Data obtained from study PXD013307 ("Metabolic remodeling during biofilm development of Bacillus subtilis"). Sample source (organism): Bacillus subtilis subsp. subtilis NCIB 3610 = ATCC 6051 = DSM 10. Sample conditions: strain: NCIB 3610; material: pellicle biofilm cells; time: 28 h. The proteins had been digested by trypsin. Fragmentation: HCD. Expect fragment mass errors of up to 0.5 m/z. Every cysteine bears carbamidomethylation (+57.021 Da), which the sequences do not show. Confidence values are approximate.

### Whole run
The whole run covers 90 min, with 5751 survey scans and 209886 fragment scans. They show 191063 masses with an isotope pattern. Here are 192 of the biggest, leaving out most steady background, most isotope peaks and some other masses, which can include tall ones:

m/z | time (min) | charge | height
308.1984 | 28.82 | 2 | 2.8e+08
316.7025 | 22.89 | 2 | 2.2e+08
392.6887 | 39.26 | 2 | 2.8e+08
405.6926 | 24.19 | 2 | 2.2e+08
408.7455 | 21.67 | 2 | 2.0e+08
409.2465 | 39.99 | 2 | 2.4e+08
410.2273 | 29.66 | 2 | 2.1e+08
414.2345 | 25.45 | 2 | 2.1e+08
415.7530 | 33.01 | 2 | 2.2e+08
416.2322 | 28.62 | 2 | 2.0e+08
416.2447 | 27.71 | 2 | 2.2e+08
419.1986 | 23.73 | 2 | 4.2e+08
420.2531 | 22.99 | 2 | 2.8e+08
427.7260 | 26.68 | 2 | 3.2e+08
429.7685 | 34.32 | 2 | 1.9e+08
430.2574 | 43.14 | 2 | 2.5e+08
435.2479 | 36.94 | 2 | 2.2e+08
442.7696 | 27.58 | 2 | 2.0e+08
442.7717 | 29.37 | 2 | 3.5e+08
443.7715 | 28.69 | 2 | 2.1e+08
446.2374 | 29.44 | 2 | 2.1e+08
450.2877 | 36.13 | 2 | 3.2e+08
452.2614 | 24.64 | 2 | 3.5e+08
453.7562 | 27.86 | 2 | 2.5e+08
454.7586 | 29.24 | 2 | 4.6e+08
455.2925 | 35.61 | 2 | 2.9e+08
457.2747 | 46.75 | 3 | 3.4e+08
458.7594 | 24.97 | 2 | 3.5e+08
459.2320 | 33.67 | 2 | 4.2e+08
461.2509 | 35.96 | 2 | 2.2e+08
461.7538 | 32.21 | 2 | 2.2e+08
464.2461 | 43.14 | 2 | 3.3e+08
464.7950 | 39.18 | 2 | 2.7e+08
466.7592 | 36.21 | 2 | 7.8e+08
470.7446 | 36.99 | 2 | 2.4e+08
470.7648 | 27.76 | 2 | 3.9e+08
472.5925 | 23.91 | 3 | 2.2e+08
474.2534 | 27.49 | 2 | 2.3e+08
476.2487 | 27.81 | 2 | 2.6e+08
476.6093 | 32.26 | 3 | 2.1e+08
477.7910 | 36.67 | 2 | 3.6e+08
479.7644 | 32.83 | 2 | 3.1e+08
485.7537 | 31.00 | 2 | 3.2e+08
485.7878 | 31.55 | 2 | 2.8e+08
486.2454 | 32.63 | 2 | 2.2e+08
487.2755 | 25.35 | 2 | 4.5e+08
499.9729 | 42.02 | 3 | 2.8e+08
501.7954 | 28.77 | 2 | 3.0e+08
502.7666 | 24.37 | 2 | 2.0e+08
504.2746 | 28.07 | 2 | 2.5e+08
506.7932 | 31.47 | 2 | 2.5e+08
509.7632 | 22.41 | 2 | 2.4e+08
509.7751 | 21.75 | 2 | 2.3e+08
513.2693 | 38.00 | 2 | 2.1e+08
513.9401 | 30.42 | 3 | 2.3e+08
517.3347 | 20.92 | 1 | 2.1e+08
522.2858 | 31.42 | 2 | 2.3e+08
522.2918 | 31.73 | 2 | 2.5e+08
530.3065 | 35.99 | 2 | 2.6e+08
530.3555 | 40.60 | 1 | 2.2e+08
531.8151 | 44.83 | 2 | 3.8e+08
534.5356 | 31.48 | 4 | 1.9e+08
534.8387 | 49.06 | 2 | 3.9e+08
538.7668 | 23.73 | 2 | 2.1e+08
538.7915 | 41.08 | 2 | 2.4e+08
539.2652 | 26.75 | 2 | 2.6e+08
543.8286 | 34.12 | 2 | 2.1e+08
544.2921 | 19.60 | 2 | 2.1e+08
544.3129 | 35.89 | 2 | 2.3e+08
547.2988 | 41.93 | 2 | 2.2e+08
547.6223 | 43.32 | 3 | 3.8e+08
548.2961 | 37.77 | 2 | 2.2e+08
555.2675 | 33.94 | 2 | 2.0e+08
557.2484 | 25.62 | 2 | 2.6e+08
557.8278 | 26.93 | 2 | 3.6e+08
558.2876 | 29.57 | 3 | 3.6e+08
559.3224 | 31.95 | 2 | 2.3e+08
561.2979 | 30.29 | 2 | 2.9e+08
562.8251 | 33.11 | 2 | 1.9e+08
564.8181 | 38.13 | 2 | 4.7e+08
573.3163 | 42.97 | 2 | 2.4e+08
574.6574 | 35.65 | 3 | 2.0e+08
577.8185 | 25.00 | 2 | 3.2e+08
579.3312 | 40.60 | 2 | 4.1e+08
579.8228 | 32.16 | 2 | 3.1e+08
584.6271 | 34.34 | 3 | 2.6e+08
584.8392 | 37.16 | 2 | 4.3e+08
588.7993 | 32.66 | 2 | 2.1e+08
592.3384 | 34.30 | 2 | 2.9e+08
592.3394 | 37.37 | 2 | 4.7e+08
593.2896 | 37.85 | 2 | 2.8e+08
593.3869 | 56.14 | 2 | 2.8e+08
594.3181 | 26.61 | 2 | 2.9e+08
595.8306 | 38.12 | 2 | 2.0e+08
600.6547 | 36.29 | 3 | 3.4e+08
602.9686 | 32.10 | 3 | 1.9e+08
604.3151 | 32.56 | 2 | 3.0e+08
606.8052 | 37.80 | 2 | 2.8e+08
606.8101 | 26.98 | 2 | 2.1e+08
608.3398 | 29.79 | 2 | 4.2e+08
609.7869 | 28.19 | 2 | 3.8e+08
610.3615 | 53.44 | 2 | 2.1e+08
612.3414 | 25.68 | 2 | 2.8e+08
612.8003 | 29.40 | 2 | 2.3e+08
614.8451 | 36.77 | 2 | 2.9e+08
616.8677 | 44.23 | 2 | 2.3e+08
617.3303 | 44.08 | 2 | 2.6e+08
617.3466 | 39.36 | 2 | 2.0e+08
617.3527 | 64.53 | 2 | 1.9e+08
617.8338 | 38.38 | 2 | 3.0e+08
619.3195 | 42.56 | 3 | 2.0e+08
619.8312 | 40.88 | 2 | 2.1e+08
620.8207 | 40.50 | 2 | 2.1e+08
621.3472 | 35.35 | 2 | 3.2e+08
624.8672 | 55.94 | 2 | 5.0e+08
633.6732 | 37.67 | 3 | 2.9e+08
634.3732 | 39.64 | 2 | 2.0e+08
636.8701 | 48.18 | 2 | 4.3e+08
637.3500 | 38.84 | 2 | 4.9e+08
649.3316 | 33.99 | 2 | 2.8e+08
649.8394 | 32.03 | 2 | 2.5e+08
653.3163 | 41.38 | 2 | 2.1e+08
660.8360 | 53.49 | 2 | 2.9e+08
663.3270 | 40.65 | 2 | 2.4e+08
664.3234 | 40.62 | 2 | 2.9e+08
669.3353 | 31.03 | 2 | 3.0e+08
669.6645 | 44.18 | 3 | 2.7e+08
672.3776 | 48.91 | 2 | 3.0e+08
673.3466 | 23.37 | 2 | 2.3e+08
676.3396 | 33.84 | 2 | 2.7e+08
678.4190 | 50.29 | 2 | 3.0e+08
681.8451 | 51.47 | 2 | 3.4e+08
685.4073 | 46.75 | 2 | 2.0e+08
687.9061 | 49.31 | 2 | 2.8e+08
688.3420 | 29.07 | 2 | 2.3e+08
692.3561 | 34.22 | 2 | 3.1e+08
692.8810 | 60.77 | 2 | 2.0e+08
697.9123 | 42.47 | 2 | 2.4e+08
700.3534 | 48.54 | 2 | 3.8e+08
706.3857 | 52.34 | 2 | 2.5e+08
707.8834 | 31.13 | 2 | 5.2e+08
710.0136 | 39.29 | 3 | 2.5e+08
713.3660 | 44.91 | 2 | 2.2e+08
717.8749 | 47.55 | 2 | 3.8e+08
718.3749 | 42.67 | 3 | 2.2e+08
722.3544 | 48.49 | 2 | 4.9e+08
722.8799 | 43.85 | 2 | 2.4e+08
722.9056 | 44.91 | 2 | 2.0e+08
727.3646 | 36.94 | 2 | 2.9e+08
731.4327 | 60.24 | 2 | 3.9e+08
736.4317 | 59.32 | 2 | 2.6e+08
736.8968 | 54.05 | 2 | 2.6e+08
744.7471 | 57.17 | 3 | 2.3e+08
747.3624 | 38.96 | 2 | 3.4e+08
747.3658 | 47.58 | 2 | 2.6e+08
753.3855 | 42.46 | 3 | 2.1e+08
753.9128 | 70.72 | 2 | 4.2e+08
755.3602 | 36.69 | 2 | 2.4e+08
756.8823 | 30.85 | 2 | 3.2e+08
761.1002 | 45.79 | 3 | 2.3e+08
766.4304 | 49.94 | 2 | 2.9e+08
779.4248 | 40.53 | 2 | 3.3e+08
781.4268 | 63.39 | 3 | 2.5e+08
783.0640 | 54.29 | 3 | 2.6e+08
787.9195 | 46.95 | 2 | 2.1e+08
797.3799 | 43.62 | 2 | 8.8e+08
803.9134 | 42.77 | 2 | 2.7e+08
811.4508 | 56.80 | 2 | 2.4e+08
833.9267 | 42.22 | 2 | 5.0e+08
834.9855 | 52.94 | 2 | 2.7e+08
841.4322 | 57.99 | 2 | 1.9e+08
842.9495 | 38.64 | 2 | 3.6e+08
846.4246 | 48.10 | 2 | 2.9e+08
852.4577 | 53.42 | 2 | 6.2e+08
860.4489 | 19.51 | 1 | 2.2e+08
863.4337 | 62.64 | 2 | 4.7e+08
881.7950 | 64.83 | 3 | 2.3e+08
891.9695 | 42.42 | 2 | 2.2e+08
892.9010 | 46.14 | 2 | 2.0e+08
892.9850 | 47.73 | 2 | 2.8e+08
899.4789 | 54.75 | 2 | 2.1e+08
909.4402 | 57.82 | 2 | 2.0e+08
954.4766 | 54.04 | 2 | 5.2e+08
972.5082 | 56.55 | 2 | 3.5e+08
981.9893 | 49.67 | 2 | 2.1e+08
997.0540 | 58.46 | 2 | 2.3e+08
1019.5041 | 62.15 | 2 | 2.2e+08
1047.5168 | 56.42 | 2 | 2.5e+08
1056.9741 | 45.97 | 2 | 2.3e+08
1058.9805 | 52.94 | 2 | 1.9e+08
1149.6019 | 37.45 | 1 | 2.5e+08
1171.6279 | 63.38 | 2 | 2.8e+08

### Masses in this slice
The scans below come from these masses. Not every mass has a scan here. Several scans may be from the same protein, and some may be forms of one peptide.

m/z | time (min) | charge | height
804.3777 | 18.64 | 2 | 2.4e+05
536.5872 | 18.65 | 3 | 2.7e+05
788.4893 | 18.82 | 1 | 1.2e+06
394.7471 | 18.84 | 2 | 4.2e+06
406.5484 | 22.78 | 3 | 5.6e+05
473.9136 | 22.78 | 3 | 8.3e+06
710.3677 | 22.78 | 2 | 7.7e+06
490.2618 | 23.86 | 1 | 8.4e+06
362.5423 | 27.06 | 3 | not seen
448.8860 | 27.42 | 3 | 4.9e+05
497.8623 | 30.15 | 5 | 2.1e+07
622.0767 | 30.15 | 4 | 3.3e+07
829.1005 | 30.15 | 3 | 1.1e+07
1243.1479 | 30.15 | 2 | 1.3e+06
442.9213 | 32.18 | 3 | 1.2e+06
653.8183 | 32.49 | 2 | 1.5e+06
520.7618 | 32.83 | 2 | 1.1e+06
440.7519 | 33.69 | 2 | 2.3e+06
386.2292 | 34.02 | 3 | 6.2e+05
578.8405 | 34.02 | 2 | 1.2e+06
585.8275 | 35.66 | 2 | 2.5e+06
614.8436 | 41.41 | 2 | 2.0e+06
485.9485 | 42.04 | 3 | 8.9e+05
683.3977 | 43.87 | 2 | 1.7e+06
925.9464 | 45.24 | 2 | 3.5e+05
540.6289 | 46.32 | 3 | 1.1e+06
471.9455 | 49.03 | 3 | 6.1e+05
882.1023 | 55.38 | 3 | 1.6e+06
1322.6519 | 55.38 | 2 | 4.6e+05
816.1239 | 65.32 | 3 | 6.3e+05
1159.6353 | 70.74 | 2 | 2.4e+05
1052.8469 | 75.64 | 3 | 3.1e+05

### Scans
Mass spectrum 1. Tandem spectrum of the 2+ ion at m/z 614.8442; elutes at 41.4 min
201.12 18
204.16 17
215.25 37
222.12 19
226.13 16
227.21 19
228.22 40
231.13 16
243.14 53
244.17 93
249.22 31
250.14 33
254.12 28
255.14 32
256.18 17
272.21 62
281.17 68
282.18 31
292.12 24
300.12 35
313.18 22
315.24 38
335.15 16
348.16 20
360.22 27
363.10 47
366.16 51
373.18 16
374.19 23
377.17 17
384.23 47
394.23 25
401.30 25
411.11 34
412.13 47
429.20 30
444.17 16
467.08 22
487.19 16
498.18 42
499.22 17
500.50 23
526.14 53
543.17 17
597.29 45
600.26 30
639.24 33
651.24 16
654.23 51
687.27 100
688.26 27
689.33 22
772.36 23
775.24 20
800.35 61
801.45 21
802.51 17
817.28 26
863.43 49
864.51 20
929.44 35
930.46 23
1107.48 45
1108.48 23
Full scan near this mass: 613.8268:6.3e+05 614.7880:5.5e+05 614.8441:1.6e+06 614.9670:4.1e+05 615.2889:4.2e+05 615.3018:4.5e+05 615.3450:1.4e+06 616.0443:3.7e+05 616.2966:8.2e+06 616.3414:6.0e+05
Annotated peaks:
226.13  y2-H2O
244.17  y2
272.21  a3
300.12  b3
315.24  y3
411.11  b4-H2O
429.20  b4
600.26  y6
687.27  y7
688.26  y7 13C
800.35  y8
929.44  y9
930.46  y9 13C
Sequence: EGLEISTALAPK (secure, 99%)
Source protein: Cortical fragment-lytic enzyme (sleL, P37531)

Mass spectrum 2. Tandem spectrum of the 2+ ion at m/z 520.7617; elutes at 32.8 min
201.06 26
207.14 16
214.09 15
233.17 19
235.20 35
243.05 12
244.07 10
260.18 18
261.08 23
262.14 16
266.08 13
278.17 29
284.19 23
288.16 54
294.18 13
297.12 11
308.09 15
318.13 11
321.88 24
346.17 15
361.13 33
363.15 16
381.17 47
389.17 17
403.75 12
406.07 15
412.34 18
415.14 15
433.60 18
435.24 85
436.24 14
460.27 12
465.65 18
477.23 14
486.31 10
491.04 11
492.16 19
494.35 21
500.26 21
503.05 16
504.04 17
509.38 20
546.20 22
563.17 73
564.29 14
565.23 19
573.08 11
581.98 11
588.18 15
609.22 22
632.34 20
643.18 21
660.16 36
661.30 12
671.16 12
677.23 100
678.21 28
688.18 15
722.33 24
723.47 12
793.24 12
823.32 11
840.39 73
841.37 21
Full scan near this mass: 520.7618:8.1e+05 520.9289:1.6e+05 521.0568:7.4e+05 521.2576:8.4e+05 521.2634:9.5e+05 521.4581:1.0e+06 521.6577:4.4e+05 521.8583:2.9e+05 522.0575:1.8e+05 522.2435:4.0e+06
Annotated peaks:
201.06  b2
288.16  y2
346.17  b3-H2O
435.24  y3
436.24  y3 13C
563.17  y4
564.29  y4 13C
588.18  b5-H2O
677.23  y5
678.21  y5 13C
823.32  y6-NH3
840.39  y6
841.37  y6 13C
Sequence: EAYNQFLR (probable, 90%)
Source protein: Cortical fragment-lytic enzyme (sleL, P37531)

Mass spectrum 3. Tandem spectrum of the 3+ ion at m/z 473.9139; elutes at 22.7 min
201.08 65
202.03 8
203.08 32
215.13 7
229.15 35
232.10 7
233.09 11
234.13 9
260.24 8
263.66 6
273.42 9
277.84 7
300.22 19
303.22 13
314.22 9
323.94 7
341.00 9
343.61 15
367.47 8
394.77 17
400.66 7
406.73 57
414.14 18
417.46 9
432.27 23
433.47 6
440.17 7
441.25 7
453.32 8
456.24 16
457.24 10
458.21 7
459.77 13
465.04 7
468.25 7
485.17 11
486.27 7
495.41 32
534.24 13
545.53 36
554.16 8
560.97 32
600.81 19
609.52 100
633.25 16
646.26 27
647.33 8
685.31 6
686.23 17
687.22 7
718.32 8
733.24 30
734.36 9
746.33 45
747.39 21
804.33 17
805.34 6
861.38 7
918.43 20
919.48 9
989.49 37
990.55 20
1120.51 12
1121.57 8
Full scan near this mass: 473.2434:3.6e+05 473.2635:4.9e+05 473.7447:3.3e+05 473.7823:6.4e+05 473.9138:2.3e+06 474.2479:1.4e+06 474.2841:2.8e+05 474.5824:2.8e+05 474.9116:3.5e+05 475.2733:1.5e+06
Annotated peaks:
203.08  b2
273.42  y4++
300.22  b3
303.22  y2
323.94  y5++
367.47  y6++
406.73  y11+++
414.14  y3-H2O or b4-NH3
432.27  y3
433.47  y3 13C
459.77  y8++
495.41  y9++
545.53  y4
560.97  y10++
609.52  y11++
646.26  y5
647.33  y5 13C
733.24  y6
734.36  y6 13C
804.33  y7
805.34  y7 13C
918.43  y8
919.48  y8 13C
989.49  y9
990.55  y9 13C
1120.51  y10
1121.57  y10 13C
Sequence: TTPMANASTIERK (secure, 99%)
Source protein: Large ribosomal subunit protein uL13 (rplM, P70974)

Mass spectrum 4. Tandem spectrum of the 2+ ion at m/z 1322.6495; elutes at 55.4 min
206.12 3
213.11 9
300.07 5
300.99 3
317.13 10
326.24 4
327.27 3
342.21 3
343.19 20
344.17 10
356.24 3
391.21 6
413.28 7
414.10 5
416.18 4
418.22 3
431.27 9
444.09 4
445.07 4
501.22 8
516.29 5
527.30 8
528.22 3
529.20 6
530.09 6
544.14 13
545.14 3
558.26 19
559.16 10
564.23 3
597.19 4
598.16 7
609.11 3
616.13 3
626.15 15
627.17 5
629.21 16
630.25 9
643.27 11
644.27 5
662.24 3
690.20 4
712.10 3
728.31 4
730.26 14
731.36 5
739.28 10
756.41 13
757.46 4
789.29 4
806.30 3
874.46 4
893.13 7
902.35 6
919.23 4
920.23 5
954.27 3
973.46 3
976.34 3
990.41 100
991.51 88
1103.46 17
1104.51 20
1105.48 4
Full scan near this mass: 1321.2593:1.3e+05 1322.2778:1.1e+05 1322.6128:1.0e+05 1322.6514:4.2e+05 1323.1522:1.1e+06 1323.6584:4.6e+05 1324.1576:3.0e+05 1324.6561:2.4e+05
Annotated peaks:
213.11  b2
343.19  y3
344.17  b3
444.09  y4
501.22  y5
529.20  b5
558.26  y6
626.15  b6-NH3
627.17  b6-NH3 13C
629.21  y7
643.27  b6
644.27  b6 13C
728.31  a7
730.26  y8
731.36  y8 13C
739.28  b7-NH3
756.41  b7
757.46  b7 13C
902.35  b8-NH3
973.46  y10-NH3
976.34  b9
990.41  y10
1103.46  y11
Sequence: IVMGQNLYGYDWTLPYTAGGTPAR (secure, 99%)
Source protein: Cortical fragment-lytic enzyme (sleL, P37531)

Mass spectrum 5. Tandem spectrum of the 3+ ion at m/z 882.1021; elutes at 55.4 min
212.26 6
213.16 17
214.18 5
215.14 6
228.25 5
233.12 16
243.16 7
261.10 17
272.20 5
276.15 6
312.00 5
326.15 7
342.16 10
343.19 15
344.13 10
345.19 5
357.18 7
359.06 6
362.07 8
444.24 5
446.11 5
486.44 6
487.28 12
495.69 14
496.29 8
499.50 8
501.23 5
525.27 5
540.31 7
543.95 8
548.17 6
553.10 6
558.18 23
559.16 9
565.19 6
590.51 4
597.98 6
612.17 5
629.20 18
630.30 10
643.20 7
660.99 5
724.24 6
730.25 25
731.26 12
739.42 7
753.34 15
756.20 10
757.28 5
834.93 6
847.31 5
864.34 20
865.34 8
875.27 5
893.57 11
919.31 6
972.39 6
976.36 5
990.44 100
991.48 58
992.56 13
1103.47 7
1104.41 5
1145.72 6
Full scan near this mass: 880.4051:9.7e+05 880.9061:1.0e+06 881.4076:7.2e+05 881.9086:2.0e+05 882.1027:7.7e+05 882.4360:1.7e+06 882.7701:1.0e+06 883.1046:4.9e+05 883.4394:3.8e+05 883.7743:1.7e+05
Same neutral mass as scan 4, at another charge and at about the same time. Shared peaks include that scan's y3, y4, y5, y6, y7, y8, y10 and y11.
Annotated peaks:
213.16  b2
343.19  y3
444.24  y4
495.69  y10++
501.23  y5
540.31  y6-H2O
558.18  y6
559.16  y6 13C
629.20  y7
643.20  b6
730.25  y8
731.26  y8 13C
739.42  b7-NH3
753.34  y14++
756.20  b7
757.28  b7 13C
834.93  y15++
893.57  y9
919.31  b8
972.39  y10-H2O
976.36  b9
990.44  y10
991.48  y10 13C
1103.47  y11
1104.41  y11 13C
Sequence: IVMGQNLYGYDWTLPYTAGGTPAR (secure, 99%)
Source protein: Cortical fragment-lytic enzyme (sleL, P37531)

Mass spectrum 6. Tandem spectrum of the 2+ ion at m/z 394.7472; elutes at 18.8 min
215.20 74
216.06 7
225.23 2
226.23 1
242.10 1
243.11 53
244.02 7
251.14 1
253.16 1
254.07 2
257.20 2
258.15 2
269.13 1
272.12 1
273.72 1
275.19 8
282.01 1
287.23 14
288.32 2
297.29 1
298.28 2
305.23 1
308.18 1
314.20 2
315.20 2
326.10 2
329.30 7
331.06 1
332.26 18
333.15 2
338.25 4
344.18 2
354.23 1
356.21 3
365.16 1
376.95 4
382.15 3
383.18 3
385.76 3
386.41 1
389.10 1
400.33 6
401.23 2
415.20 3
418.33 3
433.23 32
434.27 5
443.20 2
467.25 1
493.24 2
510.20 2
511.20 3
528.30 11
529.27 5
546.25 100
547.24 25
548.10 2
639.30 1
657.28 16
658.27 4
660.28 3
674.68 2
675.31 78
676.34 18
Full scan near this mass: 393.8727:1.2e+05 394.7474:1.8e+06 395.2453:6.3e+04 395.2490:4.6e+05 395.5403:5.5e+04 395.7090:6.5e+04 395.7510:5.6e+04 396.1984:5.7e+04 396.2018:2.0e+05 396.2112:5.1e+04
Annotated peaks:
215.20  a2
243.11  b2
257.20  y2-H2O
275.19  y2
314.20  y3-H2O
332.26  y3
356.21  b3
385.76  precursor-H2O++
415.20  y4-H2O
433.23  y4
434.27  y4 13C
528.30  y5-H2O
546.25  y5
547.24  y5 13C
657.28  y6-H2O
675.31  y6
676.34  y6 13C
Sequence: IELTGKK (secure, 99%)
Source protein: Large ribosomal subunit protein uL13 (rplM, P70974)

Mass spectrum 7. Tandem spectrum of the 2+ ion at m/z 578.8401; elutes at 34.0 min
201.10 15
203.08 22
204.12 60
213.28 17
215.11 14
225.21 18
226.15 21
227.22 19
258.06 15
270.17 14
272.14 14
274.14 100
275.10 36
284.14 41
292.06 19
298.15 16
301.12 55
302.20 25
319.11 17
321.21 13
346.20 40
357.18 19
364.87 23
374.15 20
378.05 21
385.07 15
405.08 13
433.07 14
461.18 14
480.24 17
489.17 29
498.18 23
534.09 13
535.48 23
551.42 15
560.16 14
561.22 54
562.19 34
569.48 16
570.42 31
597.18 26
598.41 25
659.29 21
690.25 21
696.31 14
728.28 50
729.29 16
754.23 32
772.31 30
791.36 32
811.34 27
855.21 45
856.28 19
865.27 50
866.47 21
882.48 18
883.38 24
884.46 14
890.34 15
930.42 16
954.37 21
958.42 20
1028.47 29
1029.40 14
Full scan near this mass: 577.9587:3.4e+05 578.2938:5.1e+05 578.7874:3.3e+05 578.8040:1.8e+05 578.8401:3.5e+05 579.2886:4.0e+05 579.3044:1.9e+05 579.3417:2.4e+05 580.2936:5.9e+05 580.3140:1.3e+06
Annotated peaks:
204.12  y2
258.06  y3-NH3
275.10  y3
346.20  y4
357.18  a2
385.07  b2
461.18  y5
498.18  b3
560.16  y6
597.18  b4
659.29  y7
696.31  b5
772.31  y8
811.34  b6
882.48  b7
958.42  y9
Sequence: K(but)WLVVDAAGK (probable, 90%)
Source protein: Large ribosomal subunit protein uL13 (rplM, P70974)

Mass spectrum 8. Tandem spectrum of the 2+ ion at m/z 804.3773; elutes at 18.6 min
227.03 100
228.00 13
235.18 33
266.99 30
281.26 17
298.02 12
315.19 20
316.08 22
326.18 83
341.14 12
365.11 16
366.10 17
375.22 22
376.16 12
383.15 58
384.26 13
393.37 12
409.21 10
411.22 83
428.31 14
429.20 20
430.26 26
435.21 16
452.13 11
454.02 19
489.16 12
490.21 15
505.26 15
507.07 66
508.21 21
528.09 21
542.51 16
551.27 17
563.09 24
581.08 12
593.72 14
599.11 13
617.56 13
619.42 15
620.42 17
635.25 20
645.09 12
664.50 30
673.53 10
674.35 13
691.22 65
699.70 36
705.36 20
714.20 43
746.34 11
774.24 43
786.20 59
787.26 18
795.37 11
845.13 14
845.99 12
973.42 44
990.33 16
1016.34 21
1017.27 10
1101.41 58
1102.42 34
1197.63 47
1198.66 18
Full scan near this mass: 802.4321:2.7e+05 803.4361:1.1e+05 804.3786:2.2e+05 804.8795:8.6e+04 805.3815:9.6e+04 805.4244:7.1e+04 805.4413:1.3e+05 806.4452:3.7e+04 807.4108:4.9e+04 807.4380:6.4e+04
Annotated peaks:
281.26  y2
383.15  a4
411.22  b4
489.16  y4-H2O
490.21  b5-H2O
507.07  y4
635.25  y5
645.09  b6
664.50  b12++
746.34  y6-NH3 or a7
774.24  b7
795.37  precursor-H2O++
973.42  b9
1101.41  b10
1102.42  b10 13C
1197.63  y10
Sequence: GSEHPHEAQKPEVY (secure, 99%)
Source protein: Large ribosomal subunit protein uL13 (rplM, P70974)

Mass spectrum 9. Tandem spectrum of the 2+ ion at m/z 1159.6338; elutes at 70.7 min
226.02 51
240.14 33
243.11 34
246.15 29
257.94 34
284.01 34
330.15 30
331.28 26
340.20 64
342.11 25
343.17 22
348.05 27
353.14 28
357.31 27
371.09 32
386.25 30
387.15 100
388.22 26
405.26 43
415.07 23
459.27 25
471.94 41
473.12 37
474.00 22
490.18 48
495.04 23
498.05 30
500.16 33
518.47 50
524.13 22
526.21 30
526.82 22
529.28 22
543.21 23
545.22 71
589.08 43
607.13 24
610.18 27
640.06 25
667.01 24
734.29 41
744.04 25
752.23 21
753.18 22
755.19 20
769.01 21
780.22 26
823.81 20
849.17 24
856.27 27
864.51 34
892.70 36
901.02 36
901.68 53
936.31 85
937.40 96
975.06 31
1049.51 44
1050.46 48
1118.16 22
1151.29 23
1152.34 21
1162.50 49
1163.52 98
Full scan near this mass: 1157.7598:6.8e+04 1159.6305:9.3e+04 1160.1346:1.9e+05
Annotated peaks:
246.15  y2
284.01  b3
353.14  b4-H2O
371.09  b4
459.27  y4
500.16  b5-H2O
734.29  y6
849.17  y7
901.02  y15++
936.31  y8
1049.51  y9
1162.50  y10
Sequence: LGLSFPQNWLLLSDQFNVVK (secure, 99%)
Source protein: Cortical fragment-lytic enzyme (sleL, P37531)

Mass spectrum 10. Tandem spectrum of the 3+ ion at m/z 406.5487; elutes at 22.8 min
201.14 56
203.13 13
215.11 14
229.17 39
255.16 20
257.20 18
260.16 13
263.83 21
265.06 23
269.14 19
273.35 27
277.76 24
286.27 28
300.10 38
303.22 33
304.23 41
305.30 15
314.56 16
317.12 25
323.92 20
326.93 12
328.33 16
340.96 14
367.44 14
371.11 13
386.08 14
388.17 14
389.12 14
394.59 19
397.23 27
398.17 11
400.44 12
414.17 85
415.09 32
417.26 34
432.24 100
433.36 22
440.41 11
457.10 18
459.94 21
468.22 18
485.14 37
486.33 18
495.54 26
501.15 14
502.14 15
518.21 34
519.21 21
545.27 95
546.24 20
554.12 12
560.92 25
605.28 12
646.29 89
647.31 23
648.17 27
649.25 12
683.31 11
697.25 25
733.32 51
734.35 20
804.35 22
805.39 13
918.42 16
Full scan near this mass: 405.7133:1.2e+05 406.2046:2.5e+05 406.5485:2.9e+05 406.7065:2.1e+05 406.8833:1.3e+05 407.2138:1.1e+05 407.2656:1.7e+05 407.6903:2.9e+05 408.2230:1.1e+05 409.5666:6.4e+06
Against scan 3, this peptide measures about 202.10 Da lighter. The two peak together, so the shorter may have broken off the longer in the ion source. The peaks in common include scan 3's y5++, y6, y6++, y7, y8, y8++, y9++ and y10++.
Annotated peaks:
201.14  a2
229.17  b2
277.76  b6-H2O++
300.10  b3
303.22  y2
323.92  y5++
367.44  y6++
414.17  b4
415.09  b4 13C
432.24  y3
433.36  y3 13C
459.94  y8++
485.14  b5
495.54  y9++
545.27  y4
546.24  y4 13C
560.92  y10++
646.29  y5
647.31  y5 13C
733.32  y6
734.35  y6 13C
804.35  y7
805.39  y7 13C
918.42  y8
Sequence: PMANASTIERK (secure, 99%)
Source protein: Large ribosomal subunit protein uL13 (rplM, P70974)

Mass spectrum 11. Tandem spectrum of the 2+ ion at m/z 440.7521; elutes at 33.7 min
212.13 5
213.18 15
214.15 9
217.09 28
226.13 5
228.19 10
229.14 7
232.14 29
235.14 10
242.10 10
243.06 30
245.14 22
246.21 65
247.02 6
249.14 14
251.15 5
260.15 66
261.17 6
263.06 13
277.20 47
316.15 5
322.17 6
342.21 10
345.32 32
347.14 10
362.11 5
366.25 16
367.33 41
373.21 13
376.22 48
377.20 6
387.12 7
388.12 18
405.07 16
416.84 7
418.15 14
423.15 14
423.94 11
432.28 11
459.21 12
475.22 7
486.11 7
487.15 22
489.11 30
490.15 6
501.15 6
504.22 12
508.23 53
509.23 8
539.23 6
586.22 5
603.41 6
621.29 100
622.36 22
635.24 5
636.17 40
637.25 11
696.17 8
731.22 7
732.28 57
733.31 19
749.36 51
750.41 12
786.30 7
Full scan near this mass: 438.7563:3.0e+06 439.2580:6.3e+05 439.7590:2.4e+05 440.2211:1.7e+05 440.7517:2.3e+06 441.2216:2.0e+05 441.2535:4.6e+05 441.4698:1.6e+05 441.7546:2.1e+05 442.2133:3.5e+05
Annotated peaks:
228.19  y2-H2O
232.14  a2
242.10  b2-H2O
243.06  b2-NH3
246.21  y2
260.15  b2
345.32  y3
373.21  b3
508.23  y4
509.23  y4 13C
603.41  y5-H2O
621.29  y5
622.36  y5 13C
635.24  b5
749.36  y6
750.41  y6 13C
Sequence: MQIYVVK (secure, 99%)
Source protein: Cortical fragment-lytic enzyme (sleL, P37531)

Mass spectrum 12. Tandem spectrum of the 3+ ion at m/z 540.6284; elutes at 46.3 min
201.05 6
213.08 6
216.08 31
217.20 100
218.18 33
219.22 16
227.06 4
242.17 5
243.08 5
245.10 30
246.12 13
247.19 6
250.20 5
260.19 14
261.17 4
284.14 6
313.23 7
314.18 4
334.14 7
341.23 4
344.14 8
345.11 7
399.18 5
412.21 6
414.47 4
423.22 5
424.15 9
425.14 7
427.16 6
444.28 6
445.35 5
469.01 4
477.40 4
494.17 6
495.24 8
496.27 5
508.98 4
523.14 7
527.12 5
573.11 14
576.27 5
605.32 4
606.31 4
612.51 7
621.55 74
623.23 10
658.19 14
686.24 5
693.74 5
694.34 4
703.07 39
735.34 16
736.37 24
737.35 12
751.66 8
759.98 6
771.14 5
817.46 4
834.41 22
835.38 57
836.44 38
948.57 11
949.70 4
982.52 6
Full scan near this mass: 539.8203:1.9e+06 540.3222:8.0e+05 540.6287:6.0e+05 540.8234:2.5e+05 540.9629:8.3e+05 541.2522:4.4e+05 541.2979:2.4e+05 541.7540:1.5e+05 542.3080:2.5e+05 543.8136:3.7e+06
Annotated peaks:
216.08  b2
242.17  y2-H2O
260.19  y2
313.23  y3-H2O
444.28  y4
573.11  y9++ or y5
605.32  b5
621.55  y10++
703.07  y11++
759.98  y12++
817.46  y7
Sequence: TNYPEK(but)MLELAIK (favoured, 70%)
Source protein: Large ribosomal subunit protein uL13 (rplM, P70974), if the peptide is right

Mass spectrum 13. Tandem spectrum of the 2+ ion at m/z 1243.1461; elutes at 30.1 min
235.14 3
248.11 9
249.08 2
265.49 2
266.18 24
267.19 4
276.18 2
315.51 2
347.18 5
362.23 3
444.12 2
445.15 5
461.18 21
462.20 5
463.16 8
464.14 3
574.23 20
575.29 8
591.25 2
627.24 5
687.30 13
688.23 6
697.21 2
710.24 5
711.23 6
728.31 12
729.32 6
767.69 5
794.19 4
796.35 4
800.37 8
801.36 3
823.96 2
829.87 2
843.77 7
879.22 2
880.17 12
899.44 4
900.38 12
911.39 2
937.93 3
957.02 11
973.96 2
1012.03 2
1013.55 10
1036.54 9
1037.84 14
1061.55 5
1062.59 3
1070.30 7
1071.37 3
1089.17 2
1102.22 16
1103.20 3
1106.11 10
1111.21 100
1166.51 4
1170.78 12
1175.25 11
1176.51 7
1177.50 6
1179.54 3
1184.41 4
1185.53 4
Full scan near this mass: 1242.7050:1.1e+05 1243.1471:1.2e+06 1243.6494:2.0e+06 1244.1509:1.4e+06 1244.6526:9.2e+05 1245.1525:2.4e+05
Annotated peaks:
248.11  b2-H2O
266.18  b2
276.18  y2
347.18  y3
444.12  y4-NH3
461.18  y4
462.20  y4 13C
574.23  y5
575.29  y5 13C
627.24  b5
687.30  y6
688.23  y6 13C
710.24  b6-H2O
711.23  b6-NH3
728.31  b6
729.32  b6 13C
800.37  y7
801.36  y7 13C
899.44  y8
900.38  b16++
1036.54  y9
1061.55  b9
1062.59  b9 13C
1176.51  b10
1177.50  b10 13C
Sequence: HKPTYTPHVDTGDHVIIINAEK (secure, 99%)
Source protein: Large ribosomal subunit protein uL13 (rplM, P70974)

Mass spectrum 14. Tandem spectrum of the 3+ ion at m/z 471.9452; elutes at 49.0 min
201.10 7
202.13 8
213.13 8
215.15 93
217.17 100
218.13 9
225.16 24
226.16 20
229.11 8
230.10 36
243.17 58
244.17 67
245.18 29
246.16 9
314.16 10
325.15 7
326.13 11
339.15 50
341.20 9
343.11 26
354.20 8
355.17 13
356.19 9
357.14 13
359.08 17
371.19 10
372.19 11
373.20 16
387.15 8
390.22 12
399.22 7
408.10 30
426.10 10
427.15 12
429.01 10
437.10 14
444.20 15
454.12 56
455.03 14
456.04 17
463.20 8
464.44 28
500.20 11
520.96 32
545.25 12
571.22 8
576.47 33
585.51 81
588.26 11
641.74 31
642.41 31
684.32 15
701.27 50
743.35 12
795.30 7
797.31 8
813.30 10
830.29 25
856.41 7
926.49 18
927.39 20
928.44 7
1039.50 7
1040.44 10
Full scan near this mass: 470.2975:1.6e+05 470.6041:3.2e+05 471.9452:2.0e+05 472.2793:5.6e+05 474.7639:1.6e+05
Annotated peaks:
217.17  a2
244.17  y2
339.15  y3-H2O
357.14  y3
372.19  y6++
429.01  y7++
464.44  y8++
520.96  y9++
545.25  y5
585.51  y10++
641.74  y11++
743.35  y6
856.41  y7
926.49  b8
927.39  y8
928.44  y8 13C
1039.50  b9-H2O
1040.44  y9 or b9-NH3
Sequence: MLELAIK(but)GMLPK (favoured, 80%)
Source protein: Large ribosomal subunit protein uL13 (rplM, P70974), if the peptide is right

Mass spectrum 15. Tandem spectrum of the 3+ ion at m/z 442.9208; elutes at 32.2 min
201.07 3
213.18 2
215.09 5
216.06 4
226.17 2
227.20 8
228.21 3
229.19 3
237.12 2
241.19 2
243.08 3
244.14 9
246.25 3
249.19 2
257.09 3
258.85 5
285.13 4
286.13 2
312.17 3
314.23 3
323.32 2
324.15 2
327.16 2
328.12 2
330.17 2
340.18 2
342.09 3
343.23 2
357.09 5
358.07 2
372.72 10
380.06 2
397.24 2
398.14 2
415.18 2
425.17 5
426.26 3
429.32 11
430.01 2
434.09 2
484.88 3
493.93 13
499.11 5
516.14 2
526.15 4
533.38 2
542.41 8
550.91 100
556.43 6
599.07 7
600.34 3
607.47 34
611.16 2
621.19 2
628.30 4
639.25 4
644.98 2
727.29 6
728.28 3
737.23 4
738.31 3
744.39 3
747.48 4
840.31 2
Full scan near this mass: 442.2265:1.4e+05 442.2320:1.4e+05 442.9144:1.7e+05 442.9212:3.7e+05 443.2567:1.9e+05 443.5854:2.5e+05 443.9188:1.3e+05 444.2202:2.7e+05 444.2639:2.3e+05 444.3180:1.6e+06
Annotated peaks:
227.20  b2
372.72  y6++
429.32  y7++
493.93  y8++
550.91  y9++
607.47  y10++
744.39  y6
Sequence: LLNEIVENARR (secure, 99%)
Source protein: Cortical fragment-lytic enzyme (sleL, P37531)

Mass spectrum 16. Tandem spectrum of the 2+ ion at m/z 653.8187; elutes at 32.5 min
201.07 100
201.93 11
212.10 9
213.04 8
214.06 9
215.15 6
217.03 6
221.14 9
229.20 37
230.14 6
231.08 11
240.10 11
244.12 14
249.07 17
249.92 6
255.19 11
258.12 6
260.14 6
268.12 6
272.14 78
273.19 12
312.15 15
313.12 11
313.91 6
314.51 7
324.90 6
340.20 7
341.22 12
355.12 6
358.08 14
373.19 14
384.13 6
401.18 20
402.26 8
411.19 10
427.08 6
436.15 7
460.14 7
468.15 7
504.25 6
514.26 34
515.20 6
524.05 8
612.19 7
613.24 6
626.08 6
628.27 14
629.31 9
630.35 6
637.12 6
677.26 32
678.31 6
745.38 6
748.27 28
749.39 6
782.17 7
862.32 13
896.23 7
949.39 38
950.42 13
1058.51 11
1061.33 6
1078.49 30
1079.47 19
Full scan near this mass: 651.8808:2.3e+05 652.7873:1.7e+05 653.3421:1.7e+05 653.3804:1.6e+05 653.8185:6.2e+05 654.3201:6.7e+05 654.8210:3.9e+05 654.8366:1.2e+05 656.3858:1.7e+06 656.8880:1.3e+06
Annotated peaks:
201.07  a2
229.20  b2
272.14  y2
340.20  b3-H2O
358.08  b3
384.13  y3-NH3
401.18  y3
427.08  b4-H2O
514.26  y4
515.20  y4 13C
612.19  b6-H2O
677.26  y5
678.31  y5 13C
748.27  y6
749.39  y6 13C
862.32  y7
949.39  y8
950.42  y8 13C
1078.49  y9
1079.47  y9 13C
Sequence: DIESNAYLEPR (secure, 99%)
Source protein: Cortical fragment-lytic enzyme (sleL, P37531)

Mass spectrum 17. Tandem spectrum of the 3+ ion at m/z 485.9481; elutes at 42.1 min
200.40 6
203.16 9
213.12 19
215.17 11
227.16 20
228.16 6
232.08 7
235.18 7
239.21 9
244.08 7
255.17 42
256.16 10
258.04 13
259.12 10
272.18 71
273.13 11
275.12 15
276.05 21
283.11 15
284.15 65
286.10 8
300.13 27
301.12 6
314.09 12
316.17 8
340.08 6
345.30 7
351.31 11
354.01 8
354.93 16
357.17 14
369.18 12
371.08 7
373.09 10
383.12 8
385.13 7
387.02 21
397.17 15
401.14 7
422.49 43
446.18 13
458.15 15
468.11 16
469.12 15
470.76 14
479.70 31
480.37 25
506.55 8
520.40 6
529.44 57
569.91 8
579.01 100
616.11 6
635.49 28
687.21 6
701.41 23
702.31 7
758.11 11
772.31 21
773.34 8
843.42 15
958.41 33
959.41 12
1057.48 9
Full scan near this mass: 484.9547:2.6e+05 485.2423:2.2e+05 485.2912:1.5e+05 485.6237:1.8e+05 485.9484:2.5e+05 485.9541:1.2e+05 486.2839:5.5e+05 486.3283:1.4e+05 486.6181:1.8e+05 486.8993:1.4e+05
Annotated peaks: none
Sequence: no reliable match

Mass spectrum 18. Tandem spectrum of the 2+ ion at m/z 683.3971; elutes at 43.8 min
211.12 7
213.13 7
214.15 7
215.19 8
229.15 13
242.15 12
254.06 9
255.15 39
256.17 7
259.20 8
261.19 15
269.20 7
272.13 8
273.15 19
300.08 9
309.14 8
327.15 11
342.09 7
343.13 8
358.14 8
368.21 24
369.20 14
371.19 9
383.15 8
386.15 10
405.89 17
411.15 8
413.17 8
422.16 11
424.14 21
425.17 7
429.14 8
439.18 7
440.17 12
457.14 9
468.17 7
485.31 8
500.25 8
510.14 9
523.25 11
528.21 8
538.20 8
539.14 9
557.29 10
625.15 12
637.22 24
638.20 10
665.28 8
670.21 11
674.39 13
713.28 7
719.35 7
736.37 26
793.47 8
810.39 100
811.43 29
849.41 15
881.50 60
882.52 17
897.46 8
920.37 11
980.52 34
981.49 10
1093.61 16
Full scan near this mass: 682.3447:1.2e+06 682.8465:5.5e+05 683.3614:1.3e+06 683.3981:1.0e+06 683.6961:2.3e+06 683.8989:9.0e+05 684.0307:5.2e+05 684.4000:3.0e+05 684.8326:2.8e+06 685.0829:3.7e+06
Annotated peaks:
255.15  b3-H2O
273.15  b3
358.14  a4
368.21  b4-H2O
386.15  b4
405.89  y7++
457.14  a5
468.17  b5-NH3
485.31  b5
528.21  a6
538.20  b6-H2O
539.14  b6-NH3
674.39  precursor-H2O++
713.28  y6
793.47  y7-NH3
810.39  y7
811.43  y7 13C
881.50  y8
882.52  y8 13C
980.52  y9
981.49  y9 13C
1093.61  y10
Sequence: NGTLVAPPLTNLR (probable, 90%)
Source protein: Cortical fragment-lytic enzyme (sleL, P37531)

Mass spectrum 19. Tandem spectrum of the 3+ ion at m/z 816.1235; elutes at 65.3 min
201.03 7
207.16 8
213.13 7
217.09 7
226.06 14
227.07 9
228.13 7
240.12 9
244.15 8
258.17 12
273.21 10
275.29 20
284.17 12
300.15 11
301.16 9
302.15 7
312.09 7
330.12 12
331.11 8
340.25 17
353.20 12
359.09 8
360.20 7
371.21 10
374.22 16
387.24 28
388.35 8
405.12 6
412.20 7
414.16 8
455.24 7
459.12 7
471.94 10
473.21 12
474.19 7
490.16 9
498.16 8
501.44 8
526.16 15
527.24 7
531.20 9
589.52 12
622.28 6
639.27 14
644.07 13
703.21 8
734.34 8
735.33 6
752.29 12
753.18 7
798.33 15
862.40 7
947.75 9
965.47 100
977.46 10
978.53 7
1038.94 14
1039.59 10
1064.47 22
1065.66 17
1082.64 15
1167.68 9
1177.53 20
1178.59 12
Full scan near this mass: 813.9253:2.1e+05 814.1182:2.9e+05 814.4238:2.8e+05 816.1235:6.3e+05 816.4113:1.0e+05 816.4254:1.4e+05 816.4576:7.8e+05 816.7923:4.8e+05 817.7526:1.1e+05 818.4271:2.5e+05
Compared with scan 9, the neutral mass is about 128.10 Da heavier. The peaks in common include scan 9's b3 and b4. Moved by the same mass: that scan's y2 to 374.22 (y3 here), y6 to 862.40 (y7 here), y7 to 977.46 (y8 here), y8 to 1064.47 (y9 here), y9 to 1177.53 (y10 here).
Annotated peaks:
258.17  y2-NH3
284.17  b3
353.20  b4-H2O
371.21  b4
374.22  y3
455.24  y4-H2O
473.21  y4
589.52  y10++
734.34  y6
862.40  y7
965.47  y16++
977.46  y8
1038.94  y17++
1064.47  y9
1065.66  y9 13C
1177.53  y10
1178.59  y10 13C
Sequence: LGLSFPQNWLLLSDQFNVVKK (secure, 99%)
Source protein: Cortical fragment-lytic enzyme (sleL, P37531)

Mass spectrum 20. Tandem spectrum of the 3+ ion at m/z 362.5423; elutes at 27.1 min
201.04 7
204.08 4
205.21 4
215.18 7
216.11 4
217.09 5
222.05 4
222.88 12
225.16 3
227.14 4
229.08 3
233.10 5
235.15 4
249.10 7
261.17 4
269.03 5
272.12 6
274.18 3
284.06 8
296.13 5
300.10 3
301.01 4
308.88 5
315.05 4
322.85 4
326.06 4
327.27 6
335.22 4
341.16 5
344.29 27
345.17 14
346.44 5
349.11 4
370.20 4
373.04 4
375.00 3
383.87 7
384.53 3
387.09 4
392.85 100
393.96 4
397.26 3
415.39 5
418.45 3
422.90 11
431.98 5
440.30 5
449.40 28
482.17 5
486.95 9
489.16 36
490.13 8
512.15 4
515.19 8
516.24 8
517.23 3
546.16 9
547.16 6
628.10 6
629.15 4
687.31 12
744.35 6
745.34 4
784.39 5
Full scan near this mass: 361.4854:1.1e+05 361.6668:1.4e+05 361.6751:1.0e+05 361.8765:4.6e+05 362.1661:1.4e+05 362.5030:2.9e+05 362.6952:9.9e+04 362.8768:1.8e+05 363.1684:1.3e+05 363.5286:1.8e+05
Annotated peaks:
284.06  b3-H2O
344.29  y6++
392.85  y7++
449.40  y8++
489.16  y5
490.13  y5 13C
515.19  y9++
687.31  y6
784.39  y7
Sequence: GMLPK(but)GSLGR (probable, 90%)
Source protein: Large ribosomal subunit protein uL13 (rplM, P70974)

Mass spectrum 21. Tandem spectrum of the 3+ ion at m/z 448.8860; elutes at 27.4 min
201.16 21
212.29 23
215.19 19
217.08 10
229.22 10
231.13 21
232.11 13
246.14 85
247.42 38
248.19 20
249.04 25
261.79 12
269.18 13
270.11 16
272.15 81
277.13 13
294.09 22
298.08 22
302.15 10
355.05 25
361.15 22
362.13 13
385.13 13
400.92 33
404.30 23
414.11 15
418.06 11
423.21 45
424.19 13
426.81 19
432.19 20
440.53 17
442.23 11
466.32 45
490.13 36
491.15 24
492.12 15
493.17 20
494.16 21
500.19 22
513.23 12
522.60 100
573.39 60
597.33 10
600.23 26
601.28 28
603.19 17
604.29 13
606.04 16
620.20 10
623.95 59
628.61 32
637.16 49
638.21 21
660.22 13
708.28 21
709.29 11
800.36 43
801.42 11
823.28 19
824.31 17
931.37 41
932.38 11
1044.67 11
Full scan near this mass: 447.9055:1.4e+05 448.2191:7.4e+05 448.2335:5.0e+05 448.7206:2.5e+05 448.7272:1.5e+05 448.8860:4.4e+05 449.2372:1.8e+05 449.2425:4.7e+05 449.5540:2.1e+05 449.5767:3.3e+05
Annotated peaks:
212.29  b3++
246.14  y2
261.79  b4++
277.13  b2-NH3
294.09  b2
355.05  b5++
361.15  y3
423.21  b3
424.19  b3 13C
490.13  y4
493.17  b7++
637.16  y5
638.21  y5 13C
708.28  b5
709.29  b5 13C
823.28  y6
Sequence: RHEVWFEDAR (secure, 99%)
Source protein: Cortical fragment-lytic enzyme (sleL, P37531)

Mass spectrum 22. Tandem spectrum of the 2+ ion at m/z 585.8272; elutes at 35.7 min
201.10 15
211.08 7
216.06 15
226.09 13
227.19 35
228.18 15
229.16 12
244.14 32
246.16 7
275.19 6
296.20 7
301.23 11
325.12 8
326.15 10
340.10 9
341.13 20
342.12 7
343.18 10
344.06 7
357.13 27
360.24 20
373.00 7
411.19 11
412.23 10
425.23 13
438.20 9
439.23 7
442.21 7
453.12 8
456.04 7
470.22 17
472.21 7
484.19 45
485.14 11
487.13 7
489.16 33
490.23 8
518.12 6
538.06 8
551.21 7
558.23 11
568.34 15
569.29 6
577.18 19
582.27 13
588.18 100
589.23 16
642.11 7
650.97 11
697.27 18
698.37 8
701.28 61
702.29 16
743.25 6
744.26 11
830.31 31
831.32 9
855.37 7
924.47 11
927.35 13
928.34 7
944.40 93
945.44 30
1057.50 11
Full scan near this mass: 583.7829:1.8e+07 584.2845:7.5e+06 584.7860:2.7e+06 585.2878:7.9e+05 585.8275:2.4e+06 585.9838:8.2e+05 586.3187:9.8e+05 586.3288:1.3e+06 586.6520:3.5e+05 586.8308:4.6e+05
Annotated peaks:
227.19  b2
246.16  y2
341.13  b3
360.24  y3
442.21  a4
453.12  b4-NH3
470.22  b4
472.21  y4-NH3
489.16  y4
490.23  y4 13C
588.18  y5
589.23  y5 13C
701.28  y6
702.29  y6 13C
830.31  y7
831.32  y7 13C
927.35  y8-NH3
928.34  y8-NH3 13C
944.40  y8
945.44  y8 13C
1057.50  y9
Sequence: LLNEIVENAR (secure, 99%)
Source protein: Cortical fragment-lytic enzyme (sleL, P37531)

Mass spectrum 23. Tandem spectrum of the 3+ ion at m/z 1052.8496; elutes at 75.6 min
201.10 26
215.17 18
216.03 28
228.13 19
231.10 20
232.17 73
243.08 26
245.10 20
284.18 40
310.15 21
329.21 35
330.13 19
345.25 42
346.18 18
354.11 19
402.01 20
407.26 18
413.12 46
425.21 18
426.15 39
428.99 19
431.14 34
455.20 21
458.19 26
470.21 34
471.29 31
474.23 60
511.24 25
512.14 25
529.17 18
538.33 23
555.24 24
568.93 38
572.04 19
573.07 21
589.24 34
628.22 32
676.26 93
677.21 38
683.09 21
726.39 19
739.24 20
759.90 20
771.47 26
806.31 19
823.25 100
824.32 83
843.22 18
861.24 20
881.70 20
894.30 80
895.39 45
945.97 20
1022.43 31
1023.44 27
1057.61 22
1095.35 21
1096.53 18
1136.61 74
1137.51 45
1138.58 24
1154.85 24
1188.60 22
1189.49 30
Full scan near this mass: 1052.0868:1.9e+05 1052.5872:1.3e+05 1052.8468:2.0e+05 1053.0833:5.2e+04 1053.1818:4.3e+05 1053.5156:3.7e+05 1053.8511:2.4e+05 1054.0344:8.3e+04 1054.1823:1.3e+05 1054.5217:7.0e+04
Annotated peaks:
201.10  b2
232.17  y2
345.25  y3
413.12  b4-H2O
431.14  b4
474.23  y4
538.33  b10++
568.93  y10++
589.24  y5
628.22  b6-H2O
676.26  y6
677.21  y6 13C
806.31  y7-NH3
823.25  y7
861.24  b8
894.30  y8
895.39  y8 13C
1022.43  y9
1136.61  y10
1137.51  y10 13C
1188.60  b11-H2O
1189.49  b11-NH3
Sequence: SITESQNTTLMMIITNLENQAFSDELGR (probable, 90%)
Source protein: Cortical fragment-lytic enzyme (sleL, P37531)

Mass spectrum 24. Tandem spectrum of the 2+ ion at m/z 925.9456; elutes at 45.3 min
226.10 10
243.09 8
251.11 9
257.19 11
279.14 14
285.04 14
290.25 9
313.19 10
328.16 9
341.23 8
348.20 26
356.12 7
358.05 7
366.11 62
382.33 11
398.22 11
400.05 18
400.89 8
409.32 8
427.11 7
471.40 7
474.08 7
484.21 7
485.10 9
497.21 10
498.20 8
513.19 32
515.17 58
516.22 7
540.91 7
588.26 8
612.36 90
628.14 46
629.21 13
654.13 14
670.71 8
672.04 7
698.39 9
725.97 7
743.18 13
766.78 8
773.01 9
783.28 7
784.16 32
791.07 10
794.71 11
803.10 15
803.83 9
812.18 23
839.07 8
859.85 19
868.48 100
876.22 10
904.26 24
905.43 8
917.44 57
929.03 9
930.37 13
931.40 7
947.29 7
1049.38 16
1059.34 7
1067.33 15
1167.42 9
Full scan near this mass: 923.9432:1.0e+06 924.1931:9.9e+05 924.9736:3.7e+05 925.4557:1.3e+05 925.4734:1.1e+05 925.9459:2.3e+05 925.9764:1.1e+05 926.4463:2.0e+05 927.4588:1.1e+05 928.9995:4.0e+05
Annotated peaks:
366.11  b3
400.05  y3-H2O
474.08  y7++
485.10  a4
497.21  y4-H2O
513.19  b4
515.17  y4
516.22  y4 13C
612.36  y9++
628.14  b5
629.21  b5 13C
743.18  y11++
784.16  y6
868.48  y13++
904.26  b7
905.43  b7 13C
930.37  y7-NH3
931.40  y7-NH3 13C
947.29  y7
1049.38  b8-H2O
1059.34  y8-NH3
1067.33  b8
Sequence: DIHFDFEYLRPQDR (secure, 99%)
Source protein: Cortical fragment-lytic enzyme (sleL, P37531)

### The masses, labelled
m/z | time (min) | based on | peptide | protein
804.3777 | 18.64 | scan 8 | GSEHPHEAQKPEVY | rplM
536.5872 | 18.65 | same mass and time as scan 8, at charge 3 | GSEHPHEAQKPEVY | rplM
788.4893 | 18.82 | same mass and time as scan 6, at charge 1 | IELTGKK | rplM
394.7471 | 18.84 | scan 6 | IELTGKK | rplM
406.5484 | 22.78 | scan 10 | PMANASTIERK | rplM
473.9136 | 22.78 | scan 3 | TTPMANASTIERK | rplM
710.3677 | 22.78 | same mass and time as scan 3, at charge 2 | TTPMANASTIERK | rplM
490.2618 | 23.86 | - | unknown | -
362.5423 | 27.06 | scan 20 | GMLPK(but)GSLGR | rplM
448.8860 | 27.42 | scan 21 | RHEVWFEDAR | sleL
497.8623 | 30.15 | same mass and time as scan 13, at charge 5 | HKPTYTPHVDTGDHVIIINAEK | rplM
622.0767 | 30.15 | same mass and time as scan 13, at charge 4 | HKPTYTPHVDTGDHVIIINAEK | rplM
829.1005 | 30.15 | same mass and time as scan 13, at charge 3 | HKPTYTPHVDTGDHVIIINAEK | rplM
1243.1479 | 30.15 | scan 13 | HKPTYTPHVDTGDHVIIINAEK | rplM
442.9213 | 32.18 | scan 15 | LLNEIVENARR | sleL
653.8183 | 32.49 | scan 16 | DIESNAYLEPR | sleL
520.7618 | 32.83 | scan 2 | EAYNQFLR | sleL
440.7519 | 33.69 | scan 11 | MQIYVVK | sleL
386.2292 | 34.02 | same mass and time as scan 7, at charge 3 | K(but)WLVVDAAGK | rplM
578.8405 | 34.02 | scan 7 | K(but)WLVVDAAGK | rplM
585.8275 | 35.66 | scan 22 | LLNEIVENAR | sleL
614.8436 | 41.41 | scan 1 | EGLEISTALAPK | sleL
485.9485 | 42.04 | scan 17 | unknown | -
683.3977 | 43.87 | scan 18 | NGTLVAPPLTNLR | sleL
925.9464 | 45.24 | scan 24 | DIHFDFEYLRPQDR | sleL
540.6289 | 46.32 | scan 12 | TNYPEK(but)MLELAIK (uncertain) | rplM, if the peptide is right
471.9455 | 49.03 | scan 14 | MLELAIK(but)GMLPK (uncertain) | rplM, if the peptide is right
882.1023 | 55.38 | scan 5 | IVMGQNLYGYDWTLPYTAGGTPAR | sleL
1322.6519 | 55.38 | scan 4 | IVMGQNLYGYDWTLPYTAGGTPAR | sleL
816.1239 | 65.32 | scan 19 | LGLSFPQNWLLLSDQFNVVKK | sleL
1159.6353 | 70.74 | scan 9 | LGLSFPQNWLLLSDQFNVVK | sleL
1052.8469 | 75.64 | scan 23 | SITESQNTTLMMIITNLENQAFSDELGR | sleL

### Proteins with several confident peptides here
- Scans 1, 2, 4, 5, 9, 11, 15, 16, 18, 19, 21, 22, 23 and 24: 13 peptides of Cortical fragment-lytic enzyme (sleL, P37531). These scans cover residues 1-7, 102-112, 144-184, 196-206, 211-232, 241-252, 316-339, 377-386 and 408-428 of its 431 residues.
- Scans 3, 6, 7, 8, 10, 13 and 20: 7 peptides of Large ribosomal subunit protein uL13 (rplM, P70974). These scans cover residues 3-24, 41-69, 108-117 and 128-141 of its 145 residues. Scans 12 and 14 may belong here too.